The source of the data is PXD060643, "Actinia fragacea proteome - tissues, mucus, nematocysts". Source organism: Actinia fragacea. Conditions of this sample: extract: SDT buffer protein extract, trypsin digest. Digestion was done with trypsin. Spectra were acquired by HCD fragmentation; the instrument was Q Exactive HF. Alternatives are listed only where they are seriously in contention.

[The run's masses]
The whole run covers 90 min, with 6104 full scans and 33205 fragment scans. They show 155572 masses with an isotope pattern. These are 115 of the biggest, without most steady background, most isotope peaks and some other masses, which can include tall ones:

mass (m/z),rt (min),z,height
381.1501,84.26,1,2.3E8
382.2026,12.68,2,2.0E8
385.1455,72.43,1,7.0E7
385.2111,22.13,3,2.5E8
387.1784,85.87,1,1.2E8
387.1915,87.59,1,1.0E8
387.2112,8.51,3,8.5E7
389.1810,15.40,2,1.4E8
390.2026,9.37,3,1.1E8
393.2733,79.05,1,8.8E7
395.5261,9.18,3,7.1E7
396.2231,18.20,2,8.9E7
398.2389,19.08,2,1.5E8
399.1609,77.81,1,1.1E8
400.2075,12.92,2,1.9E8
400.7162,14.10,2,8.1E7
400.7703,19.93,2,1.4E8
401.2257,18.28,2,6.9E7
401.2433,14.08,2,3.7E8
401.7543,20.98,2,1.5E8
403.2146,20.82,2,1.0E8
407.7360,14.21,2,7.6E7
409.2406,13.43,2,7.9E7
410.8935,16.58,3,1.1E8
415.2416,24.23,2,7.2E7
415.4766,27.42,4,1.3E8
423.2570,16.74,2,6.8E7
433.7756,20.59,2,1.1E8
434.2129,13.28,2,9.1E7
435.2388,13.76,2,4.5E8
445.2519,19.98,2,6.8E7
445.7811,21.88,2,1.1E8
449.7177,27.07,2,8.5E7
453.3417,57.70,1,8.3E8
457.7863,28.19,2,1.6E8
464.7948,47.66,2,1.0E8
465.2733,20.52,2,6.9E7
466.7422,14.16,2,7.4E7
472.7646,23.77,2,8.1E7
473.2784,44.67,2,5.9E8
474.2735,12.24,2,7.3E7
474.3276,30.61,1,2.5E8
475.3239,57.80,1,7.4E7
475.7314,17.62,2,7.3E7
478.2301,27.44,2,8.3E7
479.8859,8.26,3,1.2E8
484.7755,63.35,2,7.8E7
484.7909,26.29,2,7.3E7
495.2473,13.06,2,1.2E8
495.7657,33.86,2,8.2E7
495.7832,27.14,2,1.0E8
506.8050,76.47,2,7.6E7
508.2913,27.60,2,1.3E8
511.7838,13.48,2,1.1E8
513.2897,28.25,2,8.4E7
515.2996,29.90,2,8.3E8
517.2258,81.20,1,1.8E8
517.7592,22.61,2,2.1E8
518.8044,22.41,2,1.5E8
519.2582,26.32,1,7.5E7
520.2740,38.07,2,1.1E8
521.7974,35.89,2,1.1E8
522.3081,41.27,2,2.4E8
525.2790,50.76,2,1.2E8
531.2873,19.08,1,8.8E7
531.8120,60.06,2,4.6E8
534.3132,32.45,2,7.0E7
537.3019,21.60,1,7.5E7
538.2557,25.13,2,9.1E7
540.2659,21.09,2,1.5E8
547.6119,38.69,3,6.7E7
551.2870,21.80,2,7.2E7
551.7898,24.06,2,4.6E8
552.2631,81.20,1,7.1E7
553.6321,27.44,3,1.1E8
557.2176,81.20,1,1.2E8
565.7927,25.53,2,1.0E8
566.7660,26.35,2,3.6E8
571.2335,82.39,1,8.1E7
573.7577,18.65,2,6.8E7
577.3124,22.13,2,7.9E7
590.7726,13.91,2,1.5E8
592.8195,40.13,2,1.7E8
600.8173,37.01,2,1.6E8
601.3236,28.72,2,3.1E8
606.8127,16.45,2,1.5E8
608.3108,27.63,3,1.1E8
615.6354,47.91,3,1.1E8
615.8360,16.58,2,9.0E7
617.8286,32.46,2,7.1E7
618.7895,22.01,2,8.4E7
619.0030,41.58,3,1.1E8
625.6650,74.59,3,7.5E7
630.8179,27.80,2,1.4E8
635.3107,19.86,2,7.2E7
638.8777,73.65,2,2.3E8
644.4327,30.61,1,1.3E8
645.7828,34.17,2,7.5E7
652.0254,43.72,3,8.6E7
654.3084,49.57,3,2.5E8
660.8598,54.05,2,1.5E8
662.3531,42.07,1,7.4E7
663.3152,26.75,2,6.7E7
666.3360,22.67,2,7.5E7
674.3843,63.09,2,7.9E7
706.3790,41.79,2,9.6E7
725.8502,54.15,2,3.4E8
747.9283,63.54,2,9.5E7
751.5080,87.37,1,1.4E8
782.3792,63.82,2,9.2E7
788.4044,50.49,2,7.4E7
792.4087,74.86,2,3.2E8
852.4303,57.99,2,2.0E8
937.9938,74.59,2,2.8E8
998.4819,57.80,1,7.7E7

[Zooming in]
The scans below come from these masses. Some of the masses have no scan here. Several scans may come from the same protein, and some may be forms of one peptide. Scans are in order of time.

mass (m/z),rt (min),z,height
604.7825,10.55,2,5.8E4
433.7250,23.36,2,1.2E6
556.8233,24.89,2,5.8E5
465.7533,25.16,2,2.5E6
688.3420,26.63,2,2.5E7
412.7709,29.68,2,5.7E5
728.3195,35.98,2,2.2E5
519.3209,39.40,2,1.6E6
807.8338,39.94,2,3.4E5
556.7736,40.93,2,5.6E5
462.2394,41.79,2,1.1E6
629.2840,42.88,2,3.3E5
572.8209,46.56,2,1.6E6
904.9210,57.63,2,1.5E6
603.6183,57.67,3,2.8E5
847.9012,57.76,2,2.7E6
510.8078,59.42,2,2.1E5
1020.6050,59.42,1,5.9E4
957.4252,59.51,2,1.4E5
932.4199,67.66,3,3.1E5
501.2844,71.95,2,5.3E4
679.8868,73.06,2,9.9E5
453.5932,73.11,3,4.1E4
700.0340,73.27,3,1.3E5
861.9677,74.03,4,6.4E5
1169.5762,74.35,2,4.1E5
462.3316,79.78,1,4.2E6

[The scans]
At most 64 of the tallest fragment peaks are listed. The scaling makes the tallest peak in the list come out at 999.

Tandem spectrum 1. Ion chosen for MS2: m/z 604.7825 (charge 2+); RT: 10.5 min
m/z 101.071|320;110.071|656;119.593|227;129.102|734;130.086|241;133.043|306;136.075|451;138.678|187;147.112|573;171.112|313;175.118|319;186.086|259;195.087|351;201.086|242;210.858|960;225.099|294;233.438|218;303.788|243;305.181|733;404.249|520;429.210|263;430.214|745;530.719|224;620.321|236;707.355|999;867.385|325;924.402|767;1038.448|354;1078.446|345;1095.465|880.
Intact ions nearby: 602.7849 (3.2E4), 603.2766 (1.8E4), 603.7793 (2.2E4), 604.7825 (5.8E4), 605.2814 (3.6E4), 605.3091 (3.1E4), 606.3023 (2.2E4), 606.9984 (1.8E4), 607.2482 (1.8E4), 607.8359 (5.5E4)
Sequence: IGNGC(cam)SSEVGTK
Posterior probability: 0.99
Could also be: none
Protein: Metalloendopeptidase (LOC116298933, A0A6P8I607, Actinia tenebrosa)
Interpreted peaks:
- 129.10: y1-H2O
- 130.09: y1-NH3
- 133.04: imm. C(cam)
- 147.11: y1
- 171.11: b2
- 305.18: y3
- 404.25: y4
- 620.32: y6
- 707.36: y7
- 867.39: y8
- 924.40: y9
- 1038.45: y10
- 1078.45: y11-NH3
- 1095.47: y11

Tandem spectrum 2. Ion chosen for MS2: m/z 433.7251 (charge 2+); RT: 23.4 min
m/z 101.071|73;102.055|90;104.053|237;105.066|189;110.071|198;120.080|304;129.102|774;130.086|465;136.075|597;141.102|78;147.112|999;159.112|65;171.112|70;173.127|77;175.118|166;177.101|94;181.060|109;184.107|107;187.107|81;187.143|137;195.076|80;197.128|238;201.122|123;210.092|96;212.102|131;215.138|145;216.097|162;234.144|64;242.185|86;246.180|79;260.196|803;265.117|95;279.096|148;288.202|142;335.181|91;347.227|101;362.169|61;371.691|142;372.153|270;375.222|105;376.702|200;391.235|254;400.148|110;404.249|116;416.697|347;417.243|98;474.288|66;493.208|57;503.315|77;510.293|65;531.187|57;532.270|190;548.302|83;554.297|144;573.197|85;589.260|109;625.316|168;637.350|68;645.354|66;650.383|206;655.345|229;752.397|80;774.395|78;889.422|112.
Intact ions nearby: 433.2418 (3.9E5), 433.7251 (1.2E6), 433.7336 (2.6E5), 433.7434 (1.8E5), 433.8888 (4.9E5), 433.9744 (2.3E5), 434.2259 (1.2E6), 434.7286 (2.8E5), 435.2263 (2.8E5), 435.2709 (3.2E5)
Sequence: NPTYMLK
Posterior probability: 0.95
Could also be: none
Protein: Metalloendopeptidase (LOC116298933, A0A6P8I607, Actinia tenebrosa)
Interpreted peaks:
- 104.05: imm. M
- 129.10: y1-H2O
- 130.09: y1-NH3
- 136.08: imm. Y
- 147.11: y1
- 184.11: a2
- 195.08: b2-NH3
- 212.10: b2
- 242.19: y2-H2O
- 260.20: y2
- 362.17: int. PTY
- 376.70: y6++
- 391.24: y3
- 493.21: int. PTYM
- 554.30: y4
- 655.35: y5
- 752.40: y6

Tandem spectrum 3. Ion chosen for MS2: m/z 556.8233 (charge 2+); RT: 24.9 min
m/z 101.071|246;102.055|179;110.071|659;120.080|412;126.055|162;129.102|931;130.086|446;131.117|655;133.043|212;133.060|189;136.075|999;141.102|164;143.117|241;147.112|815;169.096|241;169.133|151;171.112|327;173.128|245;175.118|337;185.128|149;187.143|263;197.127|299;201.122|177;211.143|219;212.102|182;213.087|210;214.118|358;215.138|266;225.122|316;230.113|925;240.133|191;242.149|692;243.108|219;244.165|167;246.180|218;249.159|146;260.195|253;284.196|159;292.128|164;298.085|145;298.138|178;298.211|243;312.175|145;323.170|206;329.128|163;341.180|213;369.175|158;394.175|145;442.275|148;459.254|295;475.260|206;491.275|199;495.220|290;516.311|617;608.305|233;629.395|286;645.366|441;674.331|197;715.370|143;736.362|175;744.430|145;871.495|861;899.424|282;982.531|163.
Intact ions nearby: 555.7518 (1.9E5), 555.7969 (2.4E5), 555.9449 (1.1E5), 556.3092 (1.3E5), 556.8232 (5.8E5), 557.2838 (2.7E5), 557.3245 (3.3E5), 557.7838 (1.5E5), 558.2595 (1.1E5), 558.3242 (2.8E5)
Sequence: LQNQIGNVVK
Posterior probability: 0.99
Could also be: none
Protein: Cullin-associated NEDD8-dissociated protein 1-like isoform X1 (LOC116298808, A0A6P8I7D8, Actinia tenebrosa)
Interpreted peaks:
- 101.07: imm. Q
- 129.10: y1-H2O
- 130.09: y1-NH3
- 147.11: y1
- 225.12: b2-NH3
- 242.15: b2
- 246.18: y2
- 516.31: y5
- 629.40: y6
- 871.50: y8
- 982.53: y9-NH3

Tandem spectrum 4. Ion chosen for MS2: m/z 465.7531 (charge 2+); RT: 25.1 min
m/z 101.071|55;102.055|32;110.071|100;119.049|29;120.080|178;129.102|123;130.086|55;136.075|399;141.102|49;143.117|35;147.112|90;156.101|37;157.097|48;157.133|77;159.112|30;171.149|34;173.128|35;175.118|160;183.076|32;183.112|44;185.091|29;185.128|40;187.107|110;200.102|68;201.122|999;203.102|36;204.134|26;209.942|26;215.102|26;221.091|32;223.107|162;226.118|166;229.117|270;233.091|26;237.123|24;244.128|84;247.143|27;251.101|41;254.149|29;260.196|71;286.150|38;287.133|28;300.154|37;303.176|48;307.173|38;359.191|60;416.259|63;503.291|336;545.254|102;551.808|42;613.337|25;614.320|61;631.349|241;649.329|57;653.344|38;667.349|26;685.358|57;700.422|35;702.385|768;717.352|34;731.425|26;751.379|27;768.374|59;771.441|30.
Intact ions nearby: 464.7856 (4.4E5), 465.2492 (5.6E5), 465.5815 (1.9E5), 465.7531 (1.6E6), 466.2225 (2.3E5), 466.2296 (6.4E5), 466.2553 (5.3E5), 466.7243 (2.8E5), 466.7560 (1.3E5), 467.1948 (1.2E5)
Sequence: DIAQSLQR
Posterior probability: 0.99
Could also be: none
Protein: Metalloendopeptidase (LOC116298933, A0A6P8I607, Actinia tenebrosa)
Interpreted peaks:
- 101.07: imm. Q
- 157.13: int. IA-CO
- 175.12: y1
- 185.13: int. IA
- 200.10: int. AQ
- 201.12: a2
- 229.12: b2
- 286.15: y2-NH3
- 287.13: int. AQS
- 300.15: b3
- 303.18: y2
- 307.17: y5-H2O++
- 416.26: y3
- 503.29: y4
- 613.34: y5-H2O
- 614.32: y5-NH3
- 631.35: y5
- 685.36: y6-NH3
- 702.39: y6

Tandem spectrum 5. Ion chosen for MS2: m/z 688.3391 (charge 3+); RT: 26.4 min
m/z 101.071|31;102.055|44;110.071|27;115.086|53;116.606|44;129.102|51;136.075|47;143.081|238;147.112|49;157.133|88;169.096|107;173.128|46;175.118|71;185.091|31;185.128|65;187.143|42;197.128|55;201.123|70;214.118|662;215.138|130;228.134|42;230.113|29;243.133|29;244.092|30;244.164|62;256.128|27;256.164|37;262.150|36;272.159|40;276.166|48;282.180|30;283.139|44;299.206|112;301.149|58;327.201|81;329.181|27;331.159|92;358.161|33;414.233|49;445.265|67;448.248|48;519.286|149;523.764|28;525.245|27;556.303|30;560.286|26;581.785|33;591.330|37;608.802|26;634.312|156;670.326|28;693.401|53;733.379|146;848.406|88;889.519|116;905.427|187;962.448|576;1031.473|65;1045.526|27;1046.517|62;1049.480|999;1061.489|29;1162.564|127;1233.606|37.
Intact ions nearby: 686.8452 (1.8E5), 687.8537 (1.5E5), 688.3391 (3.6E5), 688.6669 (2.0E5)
Sequence: EIENSQNNGSTPVAAHGLPK
Posterior probability: 0.70
Could also be: another sequence or form (confidence 0.30)
Protein: Uncharacterized protein LOC116298688 (LOC116298688, A0A6P8I579, Actinia tenebrosa), if the peptide is right
Interpreted peaks:
- 101.07: imm. Q
- 102.06: a1
- 110.07: imm. H
- 129.10: y1-H2O
- 147.11: y1
- 215.14: a2
- 243.13: b2
- 244.16: y2
- 276.17: y5++
- 445.27: y9++
- 693.40: y7
- 889.52: y9
Probable co-eluting peptide: AAALSGGDVDASVSR (2+, m/z 688.34): b2 143.08, y1 175.12, b3 214.12, y2 262.15, b4 327.20, b5 414.23, y4 448.25, y5 519.29, y6 634.31, y7 733.38, y8 848.41, y9 905.43, y10 962.45, y11 1049.48, y12 1162.56, y13 1233.61

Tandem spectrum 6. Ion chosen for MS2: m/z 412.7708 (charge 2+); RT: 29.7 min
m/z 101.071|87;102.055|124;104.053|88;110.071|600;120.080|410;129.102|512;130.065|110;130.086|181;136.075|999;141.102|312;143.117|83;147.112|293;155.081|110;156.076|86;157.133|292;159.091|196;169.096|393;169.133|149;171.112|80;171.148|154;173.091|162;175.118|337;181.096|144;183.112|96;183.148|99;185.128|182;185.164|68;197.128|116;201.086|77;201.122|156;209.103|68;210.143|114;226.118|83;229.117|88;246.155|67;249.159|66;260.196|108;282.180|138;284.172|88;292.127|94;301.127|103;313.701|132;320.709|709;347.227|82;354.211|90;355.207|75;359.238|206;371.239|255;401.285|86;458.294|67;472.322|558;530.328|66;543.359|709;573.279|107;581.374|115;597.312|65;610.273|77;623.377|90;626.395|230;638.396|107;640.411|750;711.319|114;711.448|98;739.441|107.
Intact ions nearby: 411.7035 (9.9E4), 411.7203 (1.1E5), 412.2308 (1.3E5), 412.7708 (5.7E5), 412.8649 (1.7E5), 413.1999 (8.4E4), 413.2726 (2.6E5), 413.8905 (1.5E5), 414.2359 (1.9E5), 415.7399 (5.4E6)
Sequence: IAPALIAR
Posterior probability: 0.99
Could also be: none
Protein: Cullin-associated NEDD8-dissociated protein 1-like isoform X1 (LOC116298808, A0A6P8I7D8, Actinia tenebrosa)
Interpreted peaks:
- 157.13: a2
- 175.12: y1
- 185.13: b2
- 246.16: y2
- 282.18: b3
- 320.71: y6++
- 359.24: y3
- 472.32: y4
- 543.36: y5
- 640.41: y6
- 711.45: y7

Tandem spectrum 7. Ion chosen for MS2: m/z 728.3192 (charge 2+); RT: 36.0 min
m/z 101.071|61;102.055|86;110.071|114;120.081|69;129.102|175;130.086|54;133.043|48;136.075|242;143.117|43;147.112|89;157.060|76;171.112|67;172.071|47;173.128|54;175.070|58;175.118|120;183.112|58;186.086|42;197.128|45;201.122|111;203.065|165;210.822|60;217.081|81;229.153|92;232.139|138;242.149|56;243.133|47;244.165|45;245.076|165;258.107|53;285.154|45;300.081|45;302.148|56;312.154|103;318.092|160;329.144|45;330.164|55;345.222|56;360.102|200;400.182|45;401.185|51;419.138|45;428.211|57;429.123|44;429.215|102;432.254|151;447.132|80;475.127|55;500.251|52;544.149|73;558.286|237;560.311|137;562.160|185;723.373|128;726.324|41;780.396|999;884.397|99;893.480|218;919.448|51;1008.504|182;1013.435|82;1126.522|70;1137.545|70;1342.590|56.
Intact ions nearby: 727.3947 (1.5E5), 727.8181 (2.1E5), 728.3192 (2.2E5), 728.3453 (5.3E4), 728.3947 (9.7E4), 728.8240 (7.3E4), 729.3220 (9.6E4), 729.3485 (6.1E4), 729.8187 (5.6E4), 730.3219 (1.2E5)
Sequence: SDDEDIGYQSLGR at M+1
Posterior probability: 0.99
Could also be: none
Protein: Rootletin-like isoform X1 (LOC116290534, A0A6P8HCS5, Actinia tenebrosa)
Interpreted peaks:
- 101.07: imm. Q
- 102.06: imm. E
- 136.08: imm. Y
- 143.12: int. IG-CO
- 171.11: int. IG
- 173.13: int. SL-CO
- 175.07: a2
- 175.12: y1
- 183.11: int. SL-H2O
- 201.12: int. SL
- 203.07: b2
- 217.08: int. DE-CO
- 232.14: y2
- 245.08: int. DE
- 300.08: b3-H2O
- 318.09: b3
- 345.22: y3
- 360.10: int. DDE
- 419.14: a4
- 429.12: b4-H2O
- 432.25: y4
- 447.13: b4
- 475.13: int. DDED
- 544.15: b5-H2O
- 560.31: y5
- 562.16: b5
- 723.37: y6
- 780.40: y7
- 893.48: y8
- 1008.50: y9
- 1137.55: y10

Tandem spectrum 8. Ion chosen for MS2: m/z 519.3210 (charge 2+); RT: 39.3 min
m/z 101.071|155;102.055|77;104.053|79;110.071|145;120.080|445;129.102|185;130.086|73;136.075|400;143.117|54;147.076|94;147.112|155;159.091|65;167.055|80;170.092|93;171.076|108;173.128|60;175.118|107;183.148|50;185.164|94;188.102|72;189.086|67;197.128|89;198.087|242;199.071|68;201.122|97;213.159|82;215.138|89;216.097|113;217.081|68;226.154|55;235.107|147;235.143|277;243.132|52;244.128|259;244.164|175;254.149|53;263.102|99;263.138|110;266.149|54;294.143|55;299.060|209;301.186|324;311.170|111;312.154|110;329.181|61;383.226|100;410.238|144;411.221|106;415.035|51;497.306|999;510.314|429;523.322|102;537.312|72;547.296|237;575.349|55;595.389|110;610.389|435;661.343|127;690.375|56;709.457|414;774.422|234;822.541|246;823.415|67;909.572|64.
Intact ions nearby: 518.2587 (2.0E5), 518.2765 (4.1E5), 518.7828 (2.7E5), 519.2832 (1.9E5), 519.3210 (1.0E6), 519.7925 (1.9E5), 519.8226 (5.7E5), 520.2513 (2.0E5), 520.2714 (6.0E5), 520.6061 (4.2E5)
Sequence: QSIVIPVGPK
Posterior probability: 0.99
Could also be: none
Protein: threonine--tRNA ligase (LOC116290783, A0A6P8HM74, Actinia tenebrosa)
Interpreted peaks:
- 101.07: a1
- 129.10: y1-H2O
- 130.09: y1-NH3
- 147.11: y1
- 173.13: int. SI-CO
- 185.16: int. IV-CO
- 188.10: a2
- 197.13: int. PV
- 198.09: b2-H2O
- 199.07: b2-NH3
- 201.12: int. SI
- 213.16: int. IV
- 216.10: b2
- 226.15: y2-H2O
- 244.16: y2
- 254.15: int. PVG
- 301.19: y3
- 311.17: b3-H2O
- 312.15: b3-NH3
- 329.18: b3
- 383.23: y4-NH3
- 410.24: b4-H2O
- 411.22: b4-NH3
- 497.31: y5
- 510.31: prec-H2O++
- 523.32: b5-H2O
- 610.39: y6
- 709.46: y7
- 822.54: y8
- 909.57: y9

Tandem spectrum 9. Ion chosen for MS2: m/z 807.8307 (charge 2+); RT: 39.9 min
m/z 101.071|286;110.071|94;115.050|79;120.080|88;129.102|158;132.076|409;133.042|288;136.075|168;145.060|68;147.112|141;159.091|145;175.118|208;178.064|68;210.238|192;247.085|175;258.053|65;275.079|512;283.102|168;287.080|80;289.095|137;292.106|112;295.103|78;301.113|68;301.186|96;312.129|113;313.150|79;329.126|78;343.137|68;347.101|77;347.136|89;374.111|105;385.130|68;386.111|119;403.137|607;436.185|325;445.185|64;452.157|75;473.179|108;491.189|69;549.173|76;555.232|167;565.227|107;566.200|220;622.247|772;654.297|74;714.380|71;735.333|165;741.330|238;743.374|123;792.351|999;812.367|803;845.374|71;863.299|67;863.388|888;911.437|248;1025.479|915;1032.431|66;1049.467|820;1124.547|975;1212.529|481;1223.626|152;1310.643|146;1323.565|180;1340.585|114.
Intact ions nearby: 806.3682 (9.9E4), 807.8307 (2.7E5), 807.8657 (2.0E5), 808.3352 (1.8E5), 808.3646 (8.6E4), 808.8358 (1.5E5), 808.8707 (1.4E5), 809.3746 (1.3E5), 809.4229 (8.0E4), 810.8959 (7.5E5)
Sequence: NC(cam)QYWAGIGEC(cam)EK
Posterior probability: 0.90
Could also be: none
Protein: Metalloendopeptidase (LOC116298933, A0A6P8I607, Actinia tenebrosa)
Interpreted peaks:
- 101.07: imm. Q
- 129.10: y1-H2O
- 133.04: imm. C(cam)
- 136.08: imm. Y
- 147.11: y1
- 159.09: imm. W
- 247.09: a2
- 258.05: b2-NH3
- 275.08: b2
- 289.10: int. C(cam)Q
- 347.10: int. GEC(cam)
- 385.13: b3-H2O
- 386.11: b3-NH3
- 403.14: b3
- 436.19: y3
- 452.16: int. C(cam)QY
- 549.17: b4-NH3
- 565.23: y4
- 566.20: b4
- 622.25: y5
- 735.33: y6
- 792.35: y7
- 845.37: y8-H2O
- 863.39: y8
- 1032.43: b9-H2O
- 1049.47: y9
- 1212.53: y10
- 1323.57: y11-NH3
- 1340.59: y11

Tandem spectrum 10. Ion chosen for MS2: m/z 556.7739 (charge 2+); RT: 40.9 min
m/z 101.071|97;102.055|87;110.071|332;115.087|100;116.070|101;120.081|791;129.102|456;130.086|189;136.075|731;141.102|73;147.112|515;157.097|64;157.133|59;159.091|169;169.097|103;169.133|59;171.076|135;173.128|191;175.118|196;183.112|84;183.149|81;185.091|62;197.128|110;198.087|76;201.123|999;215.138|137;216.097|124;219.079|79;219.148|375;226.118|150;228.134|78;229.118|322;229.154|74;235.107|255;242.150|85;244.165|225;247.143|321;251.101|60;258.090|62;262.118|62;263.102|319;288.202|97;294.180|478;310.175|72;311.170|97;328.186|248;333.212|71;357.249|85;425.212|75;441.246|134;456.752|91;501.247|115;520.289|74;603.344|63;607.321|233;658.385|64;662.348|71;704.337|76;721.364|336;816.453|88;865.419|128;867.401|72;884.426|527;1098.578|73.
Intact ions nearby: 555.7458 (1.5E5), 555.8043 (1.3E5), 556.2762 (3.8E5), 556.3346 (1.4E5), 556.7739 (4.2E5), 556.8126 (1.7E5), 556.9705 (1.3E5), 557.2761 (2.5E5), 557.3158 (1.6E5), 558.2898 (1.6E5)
Sequence: DIYNSTLMR
Posterior probability: 0.99
Could also be: none
Protein: Cullin-associated NEDD8-dissociated protein 1-like isoform X1 (LOC116298808, A0A6P8I7D8, Actinia tenebrosa)
Interpreted peaks:
- 136.08: imm. Y
- 175.12: y1
- 201.12: a2
- 229.12: b2
- 520.29: y4
- 607.32: y5
- 704.34: y6-NH3
- 721.36: y6
- 867.40: y7-NH3
- 884.43: y7

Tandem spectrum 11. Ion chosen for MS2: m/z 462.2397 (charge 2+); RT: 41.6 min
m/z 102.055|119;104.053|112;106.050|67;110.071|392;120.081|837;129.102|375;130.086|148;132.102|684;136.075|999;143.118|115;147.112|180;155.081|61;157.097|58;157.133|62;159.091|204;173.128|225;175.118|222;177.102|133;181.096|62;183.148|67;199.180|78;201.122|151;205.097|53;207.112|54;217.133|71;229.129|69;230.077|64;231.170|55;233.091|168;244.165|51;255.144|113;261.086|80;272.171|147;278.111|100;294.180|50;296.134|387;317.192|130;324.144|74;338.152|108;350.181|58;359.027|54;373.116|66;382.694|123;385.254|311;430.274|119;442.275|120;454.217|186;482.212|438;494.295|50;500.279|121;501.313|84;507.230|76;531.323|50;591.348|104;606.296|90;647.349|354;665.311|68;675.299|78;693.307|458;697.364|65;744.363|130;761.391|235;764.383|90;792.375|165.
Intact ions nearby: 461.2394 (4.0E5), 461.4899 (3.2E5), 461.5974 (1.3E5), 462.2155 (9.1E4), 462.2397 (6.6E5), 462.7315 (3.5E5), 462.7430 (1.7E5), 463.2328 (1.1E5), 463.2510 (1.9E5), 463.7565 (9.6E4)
Sequence: TGHWPGGVL
Posterior probability: 0.95
Could also be: none
Protein: Metalloendopeptidase (LOC116298933, A0A6P8I607, Actinia tenebrosa)
Interpreted peaks:
- 110.07: imm. H
- 132.10: y1
- 159.09: imm. W
- 231.17: y2
- 296.13: b3
- 338.15: b7-H2O++
- 454.22: a4
- 482.21: b4
- 665.31: a7
- 675.30: b7-H2O
- 693.31: b7
- 764.38: a8
- 792.38: b8

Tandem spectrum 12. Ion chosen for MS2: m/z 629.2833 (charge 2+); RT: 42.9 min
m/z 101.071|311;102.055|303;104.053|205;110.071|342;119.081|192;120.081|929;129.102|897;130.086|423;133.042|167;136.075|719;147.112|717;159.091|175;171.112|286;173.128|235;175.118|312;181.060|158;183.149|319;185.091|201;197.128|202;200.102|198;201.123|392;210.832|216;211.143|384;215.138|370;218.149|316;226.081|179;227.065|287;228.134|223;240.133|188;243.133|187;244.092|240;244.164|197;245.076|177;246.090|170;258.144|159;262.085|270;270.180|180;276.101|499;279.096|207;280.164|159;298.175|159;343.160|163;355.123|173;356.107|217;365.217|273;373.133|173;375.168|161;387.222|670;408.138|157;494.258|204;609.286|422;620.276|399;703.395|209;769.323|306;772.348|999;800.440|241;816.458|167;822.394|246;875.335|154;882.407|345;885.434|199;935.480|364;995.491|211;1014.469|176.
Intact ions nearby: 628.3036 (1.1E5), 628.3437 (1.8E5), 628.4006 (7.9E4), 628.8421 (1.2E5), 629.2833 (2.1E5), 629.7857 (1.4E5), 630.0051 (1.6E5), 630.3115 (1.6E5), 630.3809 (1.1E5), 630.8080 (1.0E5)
Sequence: QDEIYDEFAK
Posterior probability: 0.99
Could also be: none
Protein: Succinate-semialdehyde dehydrogenase (LOC116301406, A0A6P8IHX6, Actinia tenebrosa)
Interpreted peaks:
- 101.07: a1
- 102.06: imm. E
- 120.08: imm. F
- 129.10: y1-H2O
- 130.09: y1-NH3
- 136.08: imm. Y
- 147.11: y1
- 201.12: y2-NH3
- 215.14: int. EI-CO
- 218.15: y2
- 226.08: b2-H2O
- 227.07: b2-NH3
- 243.13: int. EI
- 244.09: b2
- 245.08: int. DE
- 279.10: int. YD
- 355.12: b3-H2O
- 356.11: b3-NH3
- 365.22: y3
- 373.13: b3
- 408.14: int. YDE
- 494.26: y4
- 609.29: y5
- 620.28: prec-H2O++
- 772.35: y6
- 875.34: b7-H2O
- 885.43: y7
- 1014.47: y8

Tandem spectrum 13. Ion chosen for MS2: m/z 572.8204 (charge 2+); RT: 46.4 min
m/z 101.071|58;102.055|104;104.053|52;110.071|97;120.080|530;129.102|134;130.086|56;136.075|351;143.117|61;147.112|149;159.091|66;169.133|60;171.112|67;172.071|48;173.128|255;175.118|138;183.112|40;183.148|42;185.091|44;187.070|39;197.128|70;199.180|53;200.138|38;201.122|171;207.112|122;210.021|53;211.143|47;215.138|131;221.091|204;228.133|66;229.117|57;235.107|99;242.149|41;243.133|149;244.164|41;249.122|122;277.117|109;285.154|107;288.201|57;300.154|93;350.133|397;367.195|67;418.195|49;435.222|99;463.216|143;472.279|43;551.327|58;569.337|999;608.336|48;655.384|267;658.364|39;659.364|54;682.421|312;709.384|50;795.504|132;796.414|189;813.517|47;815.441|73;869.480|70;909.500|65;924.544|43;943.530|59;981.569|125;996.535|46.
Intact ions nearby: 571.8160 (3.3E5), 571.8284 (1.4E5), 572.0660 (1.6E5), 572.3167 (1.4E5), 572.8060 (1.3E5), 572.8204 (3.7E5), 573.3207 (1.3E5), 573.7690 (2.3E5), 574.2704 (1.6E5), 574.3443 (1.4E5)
Sequence: YGEIIPSPIR
Posterior probability: 0.99
Could also be: none
Protein: Succinate-semialdehyde dehydrogenase (LOC116301406, A0A6P8IHX6, Actinia tenebrosa)
Interpreted peaks:
- 102.06: imm. E
- 136.08: imm. Y
- 175.12: y1
- 221.09: b2
- 288.20: y2
- 300.15: int. GEI
- 350.13: b3
- 435.22: a4
- 463.22: b4
- 551.33: y5-H2O
- 569.34: y5
- 682.42: y6
- 795.50: y7
- 924.54: y8
- 981.57: y9

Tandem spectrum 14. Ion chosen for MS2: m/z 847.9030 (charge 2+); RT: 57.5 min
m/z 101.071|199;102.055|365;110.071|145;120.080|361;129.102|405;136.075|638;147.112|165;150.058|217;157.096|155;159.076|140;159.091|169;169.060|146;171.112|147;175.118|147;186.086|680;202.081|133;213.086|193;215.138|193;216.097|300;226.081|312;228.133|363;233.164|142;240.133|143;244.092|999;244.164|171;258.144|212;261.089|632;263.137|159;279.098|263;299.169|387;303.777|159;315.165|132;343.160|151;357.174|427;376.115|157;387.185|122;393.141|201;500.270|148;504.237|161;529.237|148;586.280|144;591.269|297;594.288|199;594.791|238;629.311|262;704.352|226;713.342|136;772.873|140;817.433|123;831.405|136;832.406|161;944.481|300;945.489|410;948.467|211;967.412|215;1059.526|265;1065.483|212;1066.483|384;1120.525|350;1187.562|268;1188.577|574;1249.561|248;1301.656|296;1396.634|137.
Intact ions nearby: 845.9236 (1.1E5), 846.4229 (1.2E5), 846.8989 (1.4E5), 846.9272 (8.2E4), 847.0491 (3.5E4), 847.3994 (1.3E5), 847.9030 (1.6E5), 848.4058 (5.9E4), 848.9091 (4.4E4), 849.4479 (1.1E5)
Sequence: ANLFEGDMILSNDQK
Posterior probability: 0.99
Could also be: none
Protein: Metalloendopeptidase (LOC116298933, A0A6P8I607, Actinia tenebrosa)
Interpreted peaks:
- 101.07: imm. Q
- 102.06: imm. E
- 120.08: imm. F
- 129.10: y1-H2O
- 147.11: y1
- 169.06: b2-NH3
- 186.09: b2
- 258.14: y2-NH3
- 299.17: b3
- 315.17: int. LSN
- 504.24: y4
- 591.27: y5
- 704.35: y6
- 817.43: y7
- 948.47: y8
- 1120.53: y10
- 1249.56: y11
- 1396.63: y12

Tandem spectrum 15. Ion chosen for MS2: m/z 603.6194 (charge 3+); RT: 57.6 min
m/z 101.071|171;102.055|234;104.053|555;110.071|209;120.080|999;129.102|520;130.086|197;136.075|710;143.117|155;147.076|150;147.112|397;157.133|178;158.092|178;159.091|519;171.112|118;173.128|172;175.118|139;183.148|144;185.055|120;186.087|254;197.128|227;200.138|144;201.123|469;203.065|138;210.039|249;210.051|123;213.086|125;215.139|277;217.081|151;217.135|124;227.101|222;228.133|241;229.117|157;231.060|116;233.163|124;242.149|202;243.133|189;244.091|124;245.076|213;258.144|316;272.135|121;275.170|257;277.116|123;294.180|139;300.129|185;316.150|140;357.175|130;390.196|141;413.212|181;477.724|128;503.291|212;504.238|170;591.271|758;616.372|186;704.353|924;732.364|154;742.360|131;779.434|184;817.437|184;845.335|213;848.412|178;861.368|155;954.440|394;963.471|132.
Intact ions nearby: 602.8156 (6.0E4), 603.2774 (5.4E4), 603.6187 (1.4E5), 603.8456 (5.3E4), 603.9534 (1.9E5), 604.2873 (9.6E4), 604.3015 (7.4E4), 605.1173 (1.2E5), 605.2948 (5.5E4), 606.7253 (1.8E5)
Compared with scan 14, this peptide measures about 114.04 Da heavier. The peaks in common include that scan's y1, y4, y5, y6 and y7. Shifted by that mass: scan 14's b2 to 300.13 (b3 here), b3 to 413.21 (b4 here).
Sequence: NANLFEGDMILSNDQK
Posterior probability: 0.99
Could also be: none
Protein: Metalloendopeptidase (LOC116298933, A0A6P8I607, Actinia tenebrosa)
Interpreted peaks:
- 101.07: imm. Q
- 102.06: imm. E
- 104.05: imm. M
- 120.08: imm. F
- 129.10: y1-H2O
- 130.09: y1-NH3
- 147.11: y1
- 158.09: a2
- 186.09: b2
- 258.14: y2-NH3
- 272.14: a3
- 275.17: y2
- 300.13: b3
- 390.20: y3
- 413.21: b4
- 504.24: y4
- 591.27: y5
- 704.35: y6
- 817.44: y7
- 861.37: b8

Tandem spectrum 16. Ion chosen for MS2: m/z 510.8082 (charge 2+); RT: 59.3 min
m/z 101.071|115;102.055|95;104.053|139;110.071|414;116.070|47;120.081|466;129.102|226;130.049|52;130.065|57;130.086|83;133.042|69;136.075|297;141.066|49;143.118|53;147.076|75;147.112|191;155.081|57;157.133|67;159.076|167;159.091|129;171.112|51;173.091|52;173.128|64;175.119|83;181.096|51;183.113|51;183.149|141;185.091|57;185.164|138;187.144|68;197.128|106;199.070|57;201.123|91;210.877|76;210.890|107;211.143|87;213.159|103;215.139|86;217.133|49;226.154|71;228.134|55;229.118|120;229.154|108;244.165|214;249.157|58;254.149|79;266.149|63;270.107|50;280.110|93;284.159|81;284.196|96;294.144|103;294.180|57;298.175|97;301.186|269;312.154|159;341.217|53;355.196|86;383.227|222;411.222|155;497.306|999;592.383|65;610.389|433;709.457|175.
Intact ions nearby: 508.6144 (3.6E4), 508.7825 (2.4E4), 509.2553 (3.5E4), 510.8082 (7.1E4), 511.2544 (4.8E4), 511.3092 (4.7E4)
Against scan 8, this peptide measures about 17.03 Da lighter. Shared peaks include scan 8's y1, y2, y3, y5, y6 and y7. Moved by the same mass: scan 8's b2 to 199.07, b3 to 312.15.
Sequence: (pyro)-QSIVIPVGPK
Posterior probability: 0.99
Could also be: none
Protein: threonine--tRNA ligase (LOC116290783, A0A6P8HM74, Actinia tenebrosa)
Interpreted peaks:
- 101.07: imm. Q
- 129.10: y1-H2O
- 130.09: y1-NH3
- 147.11: y1
- 199.07: b2
- 226.15: y2-H2O
- 244.17: y2
- 249.16: y5++
- 254.15: int. PVG
- 284.16: a3
- 294.14: b3-H2O
- 301.19: y3
- 312.15: b3
- 383.23: y4-NH3
- 411.22: b4
- 497.31: y5
- 610.39: y6
- 709.46: y7

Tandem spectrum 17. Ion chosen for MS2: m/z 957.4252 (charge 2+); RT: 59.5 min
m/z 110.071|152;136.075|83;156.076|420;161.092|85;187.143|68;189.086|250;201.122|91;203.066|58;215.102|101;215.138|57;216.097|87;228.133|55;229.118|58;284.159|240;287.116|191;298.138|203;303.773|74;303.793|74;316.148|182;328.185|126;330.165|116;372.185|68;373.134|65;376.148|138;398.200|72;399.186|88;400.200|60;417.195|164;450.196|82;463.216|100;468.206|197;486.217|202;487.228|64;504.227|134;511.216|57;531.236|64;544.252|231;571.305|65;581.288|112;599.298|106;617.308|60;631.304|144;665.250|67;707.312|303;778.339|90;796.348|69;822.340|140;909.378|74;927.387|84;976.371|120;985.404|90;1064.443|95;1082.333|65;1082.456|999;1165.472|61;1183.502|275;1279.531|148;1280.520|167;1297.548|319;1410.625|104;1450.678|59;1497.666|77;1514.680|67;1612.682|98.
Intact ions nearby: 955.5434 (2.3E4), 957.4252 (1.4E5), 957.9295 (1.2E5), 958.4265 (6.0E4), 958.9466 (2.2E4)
Sequence: STIDSLNTPYDYGSIMH
Posterior probability: 0.99
Could also be: none
Protein: Metalloendopeptidase (LOC116298933, A0A6P8I607, Actinia tenebrosa)
Interpreted peaks:
- 110.07: imm. H
- 136.08: imm. Y
- 156.08: y1
- 161.09: a2
- 187.14: int. TI-CO
- 189.09: b2
- 201.12: int. SL
- 203.07: int. DS
- 215.14: int. TI
- 216.10: int. NT
- 228.13: int. LN
- 229.12: int. ID
- 284.16: b3-H2O
- 287.12: y2
- 298.14: int. IDS-H2O
- 316.15: int. IDS
- 330.17: int. TID
- 376.15: int. PYD
- 399.19: b4-H2O
- 400.20: y3
- 417.20: b4
- 486.22: b5-H2O
- 487.23: y4
- 504.23: b5
- 544.25: y5
- 599.30: b6-H2O
- 617.31: b6
- 707.31: y6
- 822.34: y7
- 985.40: y8
- 1064.44: y9-H2O
- 1082.46: y9
- 1183.50: y10
- 1279.53: y11-H2O
- 1280.52: y11-NH3
- 1297.55: y11
- 1410.63: y12
- 1497.67: y13
- 1612.68: y14

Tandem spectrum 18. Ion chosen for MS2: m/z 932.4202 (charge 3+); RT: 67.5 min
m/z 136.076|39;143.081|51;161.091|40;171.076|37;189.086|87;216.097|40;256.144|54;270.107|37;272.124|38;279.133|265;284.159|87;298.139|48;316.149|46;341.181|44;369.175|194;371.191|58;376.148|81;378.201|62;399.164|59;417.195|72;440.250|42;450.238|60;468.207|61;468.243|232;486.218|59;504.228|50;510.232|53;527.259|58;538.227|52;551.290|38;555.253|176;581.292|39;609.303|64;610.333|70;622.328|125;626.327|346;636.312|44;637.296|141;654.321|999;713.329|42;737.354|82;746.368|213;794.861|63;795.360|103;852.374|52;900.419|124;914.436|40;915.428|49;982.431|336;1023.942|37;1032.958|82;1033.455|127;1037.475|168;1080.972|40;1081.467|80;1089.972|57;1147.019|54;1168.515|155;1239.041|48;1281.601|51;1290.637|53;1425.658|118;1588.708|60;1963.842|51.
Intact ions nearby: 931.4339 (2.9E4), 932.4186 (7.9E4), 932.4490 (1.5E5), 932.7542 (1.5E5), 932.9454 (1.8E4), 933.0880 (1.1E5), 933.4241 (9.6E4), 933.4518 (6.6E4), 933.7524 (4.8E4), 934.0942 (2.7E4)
Relative to scan 17, the neutral mass is about 881.40 Da heavier. Recurring here: scan 17's b2, b4 and b5. Moved by the same mass: that scan's y1 to 1037.48 (y9 here), y2 to 1168.52 (y10 here), y3 to 1281.60 (y11 here), y5 to 1425.66 (y13 here), y6 to 1588.71 (y14 here).
Sequence: STIDSLNTPYDYGSIMHYDATAFGR
Posterior probability: 0.99
Could also be: none
Protein: Metalloendopeptidase (LOC116298933, A0A6P8I607, Actinia tenebrosa)
Interpreted peaks:
- 136.08: imm. Y
- 161.09: a2
- 171.08: b2-H2O
- 189.09: b2
- 284.16: b3-H2O
- 298.14: int. IDS-H2O
- 316.15: int. IDS
- 376.15: int. PYD
- 417.20: b4
- 486.22: b5-H2O
- 504.23: b5
- 510.23: y9-H2O++
- 551.29: y5
- 622.33: y6
- 713.33: y13++
- 737.35: y7
- 794.86: y14++
- 795.36: y14++ isotope
- 852.37: y15++
- 900.42: y8
- 982.43: y17++
- 1023.94: y18-H2O++
- 1032.96: y18++
- 1033.46: y18++ isotope
- 1037.48: y9
- 1080.97: y19-H2O++
- 1081.47: y19-NH3++
- 1089.97: y19++
- 1168.52: y10
- 1239.04: y22-NH3++
- 1281.60: y11
- 1425.66: y13
- 1588.71: y14
- 1963.84: y17

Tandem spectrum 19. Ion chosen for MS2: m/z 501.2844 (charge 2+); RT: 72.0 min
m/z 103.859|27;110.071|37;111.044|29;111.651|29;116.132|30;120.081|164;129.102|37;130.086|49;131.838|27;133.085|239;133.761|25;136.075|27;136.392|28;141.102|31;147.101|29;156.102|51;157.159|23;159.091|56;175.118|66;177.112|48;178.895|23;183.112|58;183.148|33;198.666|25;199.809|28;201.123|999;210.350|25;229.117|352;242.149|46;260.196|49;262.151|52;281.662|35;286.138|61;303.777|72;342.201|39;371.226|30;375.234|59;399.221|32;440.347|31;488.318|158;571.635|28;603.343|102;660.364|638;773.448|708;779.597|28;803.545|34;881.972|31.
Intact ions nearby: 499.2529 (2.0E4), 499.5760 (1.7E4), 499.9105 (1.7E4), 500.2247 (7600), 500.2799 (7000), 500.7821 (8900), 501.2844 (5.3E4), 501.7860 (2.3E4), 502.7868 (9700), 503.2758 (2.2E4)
Sequence: DILGDLLSR
Posterior probability: 0.99
Could also be: none
Protein: Cullin-associated NEDD8-dissociated protein 1-like isoform X1 (LOC116298808, A0A6P8I7D8, Actinia tenebrosa)
Interpreted peaks:
- 175.12: y1
- 201.12: a2
- 229.12: b2
- 262.15: y2
- 286.14: int. LGD
- 342.20: b3
- 371.23: a4
- 375.23: y3
- 399.22: b4
- 488.32: y4
- 603.34: y5
- 660.36: y6
- 773.45: y7

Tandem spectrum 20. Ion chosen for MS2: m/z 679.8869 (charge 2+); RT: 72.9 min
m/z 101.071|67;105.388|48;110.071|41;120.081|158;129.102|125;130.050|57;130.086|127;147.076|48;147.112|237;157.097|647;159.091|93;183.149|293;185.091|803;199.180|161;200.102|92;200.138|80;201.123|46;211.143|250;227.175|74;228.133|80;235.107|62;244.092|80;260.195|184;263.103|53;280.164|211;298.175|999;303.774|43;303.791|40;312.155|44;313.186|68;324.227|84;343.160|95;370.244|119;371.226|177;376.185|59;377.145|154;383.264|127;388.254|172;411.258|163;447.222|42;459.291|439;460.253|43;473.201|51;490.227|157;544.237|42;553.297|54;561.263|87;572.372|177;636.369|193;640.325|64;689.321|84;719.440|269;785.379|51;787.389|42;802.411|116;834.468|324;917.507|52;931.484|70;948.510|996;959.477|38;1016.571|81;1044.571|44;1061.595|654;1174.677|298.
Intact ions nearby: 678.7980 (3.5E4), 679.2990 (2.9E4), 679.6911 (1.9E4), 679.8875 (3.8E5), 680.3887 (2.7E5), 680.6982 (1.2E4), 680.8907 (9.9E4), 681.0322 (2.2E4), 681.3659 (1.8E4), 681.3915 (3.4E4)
Sequence: SPLLNDFLAQIK
Posterior probability: 0.99
Could also be: none
Protein: Cullin-associated NEDD8-dissociated protein 1-like isoform X1 (LOC116298808, A0A6P8I7D8, Actinia tenebrosa)
Interpreted peaks:
- 101.07: imm. Q
- 120.08: imm. F
- 129.10: y1-H2O
- 130.09: y1-NH3
- 147.11: y1
- 157.10: a2
- 183.15: int. PL-CO
- 185.09: b2
- 199.18: int. LL-CO
- 200.10: int. AQ
- 200.14: int. LN-CO
- 211.14: int. PL
- 227.18: int. LL
- 228.13: int. LN
- 235.11: int. DF-CO
- 260.20: y2
- 263.10: int. DF
- 280.16: b3-H2O
- 298.18: b3
- 313.19: int. LAQ
- 324.23: int. PLL
- 343.16: int. LND
- 370.24: y3-H2O
- 371.23: y3-NH3
- 376.19: int. DFL
- 377.15: int. NDF
- 383.26: a4
- 388.25: y3
- 411.26: b4
- 447.22: int. DFLA
- 459.29: y4
- 460.25: int. FLAQ
- 490.23: int. LNDF
- 553.30: int. PLLND
- 572.37: y5
- 636.37: y11++
- 640.33: b6
- 719.44: y6
- 787.39: b7
- 834.47: y7
- 931.48: y8-NH3
- 948.51: y8
- 1044.57: y9-NH3
- 1061.60: y9
- 1174.68: y10

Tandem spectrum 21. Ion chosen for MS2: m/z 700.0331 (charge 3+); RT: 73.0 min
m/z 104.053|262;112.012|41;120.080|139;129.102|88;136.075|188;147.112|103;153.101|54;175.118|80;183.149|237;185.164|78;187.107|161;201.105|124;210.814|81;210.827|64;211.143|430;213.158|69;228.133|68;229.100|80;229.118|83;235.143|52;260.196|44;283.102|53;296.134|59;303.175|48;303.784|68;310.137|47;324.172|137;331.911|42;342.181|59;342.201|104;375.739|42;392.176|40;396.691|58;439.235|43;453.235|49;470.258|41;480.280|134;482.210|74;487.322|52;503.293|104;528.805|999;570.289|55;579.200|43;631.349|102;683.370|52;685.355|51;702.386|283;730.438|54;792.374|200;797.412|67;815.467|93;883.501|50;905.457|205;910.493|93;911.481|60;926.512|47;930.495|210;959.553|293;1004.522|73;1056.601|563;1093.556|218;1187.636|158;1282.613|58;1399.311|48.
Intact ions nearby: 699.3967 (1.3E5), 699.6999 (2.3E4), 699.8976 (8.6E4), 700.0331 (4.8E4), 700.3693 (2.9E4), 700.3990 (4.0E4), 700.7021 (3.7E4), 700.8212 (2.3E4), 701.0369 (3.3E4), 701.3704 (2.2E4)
Sequence: TGHWPGGVLVYDIAQSLQR at M+1
Posterior probability: 0.99
Could also be: none
Protein: Metalloendopeptidase (LOC116298933, A0A6P8I607, Actinia tenebrosa)
Interpreted peaks:
- 136.08: imm. Y
- 175.12: y1
- 296.13: b3
- 303.18: y2
- 392.18: int. YDI
- 396.69: b8++
- 453.24: b9++
- 482.21: b4
- 503.29: y4
- 631.35: y5
- 685.36: y6-NH3
- 702.39: y6
- 792.37: b8
- 815.47: y7
- 905.46: b9
- 930.50: y8
- 1004.52: b10
- 1093.56: y9
- 1282.61: b12

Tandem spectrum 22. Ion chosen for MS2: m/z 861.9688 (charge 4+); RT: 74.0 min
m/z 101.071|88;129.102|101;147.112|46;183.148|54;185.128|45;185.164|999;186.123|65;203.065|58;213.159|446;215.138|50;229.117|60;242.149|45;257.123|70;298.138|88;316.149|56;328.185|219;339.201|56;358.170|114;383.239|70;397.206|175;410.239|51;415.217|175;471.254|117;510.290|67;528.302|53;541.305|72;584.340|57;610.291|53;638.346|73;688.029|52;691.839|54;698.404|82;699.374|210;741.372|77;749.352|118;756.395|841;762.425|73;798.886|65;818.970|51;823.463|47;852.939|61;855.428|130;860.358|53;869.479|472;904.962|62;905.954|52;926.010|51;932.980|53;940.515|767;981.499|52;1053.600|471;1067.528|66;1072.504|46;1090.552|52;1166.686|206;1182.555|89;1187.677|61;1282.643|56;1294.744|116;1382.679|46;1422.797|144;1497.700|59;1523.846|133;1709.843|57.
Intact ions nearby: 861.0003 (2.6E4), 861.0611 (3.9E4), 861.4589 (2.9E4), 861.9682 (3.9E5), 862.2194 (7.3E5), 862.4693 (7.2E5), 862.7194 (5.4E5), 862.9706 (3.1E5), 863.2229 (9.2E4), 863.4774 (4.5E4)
Sequence: VIDSIDDEGKPIQALDVLTGAQLIALGGTGTHVK
Posterior probability: 0.99
Could also be: none
Protein: Uncharacterized protein LOC116298688 (LOC116298688, A0A6P8I579, Actinia tenebrosa)
Interpreted peaks:
- 101.07: imm. Q
- 129.10: y1-H2O
- 147.11: y1
- 185.13: int. AL
- 185.16: a2
- 186.12: int. GK
- 203.07: int. DS
- 213.16: b2
- 215.14: int. LT
- 229.12: int. ID
- 242.15: int. IQ
- 257.12: int. GAQ
- 298.14: int. IDS-H2O
- 316.15: int. IDS
- 328.19: b3
- 339.20: int. PIQ
- 358.17: int. TGAQ
- 383.24: y3
- 397.21: b4-H2O
- 410.24: int. PIQA
- 415.22: b4
- 510.29: b5-H2O
- 528.30: b5
- 541.31: y5
- 638.35: int. PIQALD
- 699.37: y7
- 741.37: b14++
- 756.40: y8
- 762.43: y16++
- 818.97: y17++
- 855.43: b16++
- 869.48: y9
- 904.96: b17++
- 926.01: y19++
- 940.52: y10
- 1053.60: y11
- 1072.50: b10
- 1166.69: y12
- 1282.64: b12
- 1294.74: y13
- 1422.80: y15
- 1523.85: y16
- 1709.84: b16

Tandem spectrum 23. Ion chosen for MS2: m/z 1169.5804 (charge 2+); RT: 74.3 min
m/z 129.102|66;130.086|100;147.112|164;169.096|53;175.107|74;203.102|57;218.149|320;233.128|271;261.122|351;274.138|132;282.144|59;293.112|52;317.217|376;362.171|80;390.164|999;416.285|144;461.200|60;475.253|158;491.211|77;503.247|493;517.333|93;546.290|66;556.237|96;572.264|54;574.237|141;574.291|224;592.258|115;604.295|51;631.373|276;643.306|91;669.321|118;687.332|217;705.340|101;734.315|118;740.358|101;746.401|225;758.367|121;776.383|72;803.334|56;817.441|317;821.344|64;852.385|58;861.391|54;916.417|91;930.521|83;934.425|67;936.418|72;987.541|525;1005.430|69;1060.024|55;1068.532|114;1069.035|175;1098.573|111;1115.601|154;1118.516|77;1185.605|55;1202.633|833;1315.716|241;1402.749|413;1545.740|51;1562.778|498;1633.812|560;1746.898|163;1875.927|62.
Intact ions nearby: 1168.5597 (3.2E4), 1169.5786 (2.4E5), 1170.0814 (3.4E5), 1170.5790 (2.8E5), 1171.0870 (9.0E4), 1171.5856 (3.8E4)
Sequence: TTPYEIAC(cam)SISQGLADNTVVAK
Posterior probability: 0.99
Could also be: none
Protein: threonine--tRNA ligase (LOC116290783, A0A6P8HM74, Actinia tenebrosa)
Interpreted peaks:
- 129.10: y1-H2O
- 130.09: y1-NH3
- 147.11: y1
- 175.11: a2
- 203.10: b2
- 218.15: y2
- 233.13: int. PY-CO
- 261.12: int. PY
- 282.14: b3-H2O
- 293.11: int. YE
- 317.22: y3
- 362.17: int. TPY
- 390.16: int. PYE
- 416.29: y4
- 491.21: int. TPYE
- 503.25: int. PYEI
- 517.33: y5
- 592.26: b5
- 631.37: y6
- 687.33: b6-H2O
- 705.34: b6
- 734.32: int. PYEIAC(cam)
- 746.40: y7
- 758.37: b7-H2O
- 776.38: b7
- 817.44: y8
- 930.52: y9
- 936.42: b8
- 987.54: y10
- 1005.43: b9-H2O
- 1060.02: y20-NH3++
- 1068.53: y20++
- 1069.04: y20++ isotope
- 1098.57: y11-NH3
- 1115.60: y11
- 1118.52: b10-H2O
- 1185.61: y12-NH3
- 1202.63: y12
- 1315.72: y13
- 1402.75: y14
- 1545.74: y15-NH3
- 1562.78: y15
- 1633.81: y16
- 1746.90: y17
- 1875.93: y18

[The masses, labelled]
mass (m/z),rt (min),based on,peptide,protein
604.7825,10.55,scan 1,IGNGC(cam)SSEVGTK,Metalloendopeptidase (A0A6P8I607)
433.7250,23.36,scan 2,NPTYMLK,Metalloendopeptidase (A0A6P8I607)
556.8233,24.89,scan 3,LQNQIGNVVK,Cullin-associated NEDD8-dissociated protein 1-like isoform X1 (A0A6P8I7D8)
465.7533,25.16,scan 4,DIAQSLQR,Metalloendopeptidase (A0A6P8I607)
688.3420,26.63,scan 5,EIENSQNNGSTPVAAHGLPK (uncertain),"Uncharacterized protein LOC116298688 (A0A6P8I579), if the peptide is right"
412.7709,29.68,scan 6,IAPALIAR,Cullin-associated NEDD8-dissociated protein 1-like isoform X1 (A0A6P8I7D8)
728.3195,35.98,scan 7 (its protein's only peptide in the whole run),SDDEDIGYQSLGR at M+1,Rootletin-like isoform X1 (A0A6P8HCS5) (rests on one peptide)
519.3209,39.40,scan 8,QSIVIPVGPK,threonine--tRNA ligase (A0A6P8HM74)
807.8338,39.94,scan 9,NC(cam)QYWAGIGEC(cam)EK,Metalloendopeptidase (A0A6P8I607)
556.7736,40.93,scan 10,DIYNSTLMR,Cullin-associated NEDD8-dissociated protein 1-like isoform X1 (A0A6P8I7D8)
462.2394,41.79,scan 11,TGHWPGGVL,Metalloendopeptidase (A0A6P8I607)
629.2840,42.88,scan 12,QDEIYDEFAK,Succinate-semialdehyde dehydrogenase (A0A6P8IHX6)
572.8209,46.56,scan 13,YGEIIPSPIR,Succinate-semialdehyde dehydrogenase (A0A6P8IHX6)
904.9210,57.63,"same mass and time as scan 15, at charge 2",NANLFEGDMILSNDQK,Metalloendopeptidase (A0A6P8I607)
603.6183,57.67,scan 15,NANLFEGDMILSNDQK,Metalloendopeptidase (A0A6P8I607)
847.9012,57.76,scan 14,ANLFEGDMILSNDQK,Metalloendopeptidase (A0A6P8I607)
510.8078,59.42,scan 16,(pyro)-QSIVIPVGPK,threonine--tRNA ligase (A0A6P8HM74)
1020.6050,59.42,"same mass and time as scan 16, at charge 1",(pyro)-QSIVIPVGPK,threonine--tRNA ligase (A0A6P8HM74)
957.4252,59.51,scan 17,STIDSLNTPYDYGSIMH,Metalloendopeptidase (A0A6P8I607)
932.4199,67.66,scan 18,STIDSLNTPYDYGSIMHYDATAFGR,Metalloendopeptidase (A0A6P8I607)
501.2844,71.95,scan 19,DILGDLLSR,Cullin-associated NEDD8-dissociated protein 1-like isoform X1 (A0A6P8I7D8)
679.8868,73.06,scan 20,SPLLNDFLAQIK,Cullin-associated NEDD8-dissociated protein 1-like isoform X1 (A0A6P8I7D8)
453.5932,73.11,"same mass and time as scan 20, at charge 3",SPLLNDFLAQIK,Cullin-associated NEDD8-dissociated protein 1-like isoform X1 (A0A6P8I7D8)
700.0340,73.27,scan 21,TGHWPGGVLVYDIAQSLQR at M+1,Metalloendopeptidase (A0A6P8I607)
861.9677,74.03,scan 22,VIDSIDDEGKPIQALDVLTGAQLIALGGTGTHVK,Uncharacterized protein LOC116298688 (A0A6P8I579)
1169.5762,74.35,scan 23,TTPYEIAC(cam)SISQGLADNTVVAK,threonine--tRNA ligase (A0A6P8HM74)
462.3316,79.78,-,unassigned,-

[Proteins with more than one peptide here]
- Scans 1, 2, 4, 9, 11, 14, 15, 17, 18 and 21: 10 peptides of Metalloendopeptidase (LOC116298933, A0A6P8I607, Actinia tenebrosa). These scans cover residues 27-42, 62-80, 117-128, 190-214, 284-290 and 306-318 of its 334 residues.
- Scans 3, 6, 10, 19 and 20: 5 peptides of Cullin-associated NEDD8-dissociated protein 1-like isoform X1 (LOC116298808, A0A6P8I7D8, Actinia tenebrosa). These scans cover residues 154-162, 372-379, 425-434, 564-572 and 1195-1206 of its 1231 residues.
- Scans 8, 16 and 23: 2 peptides of threonine--tRNA ligase (LOC116290783, A0A6P8HM74, Actinia tenebrosa). These scans cover residues 128-149 and 648-657 of its 751 residues.
- Scans 12 and 13: 2 peptides of Succinate-semialdehyde dehydrogenase (LOC116301406, A0A6P8IHX6, Actinia tenebrosa). These scans cover residues 135-144 and 309-318 of its 497 residues.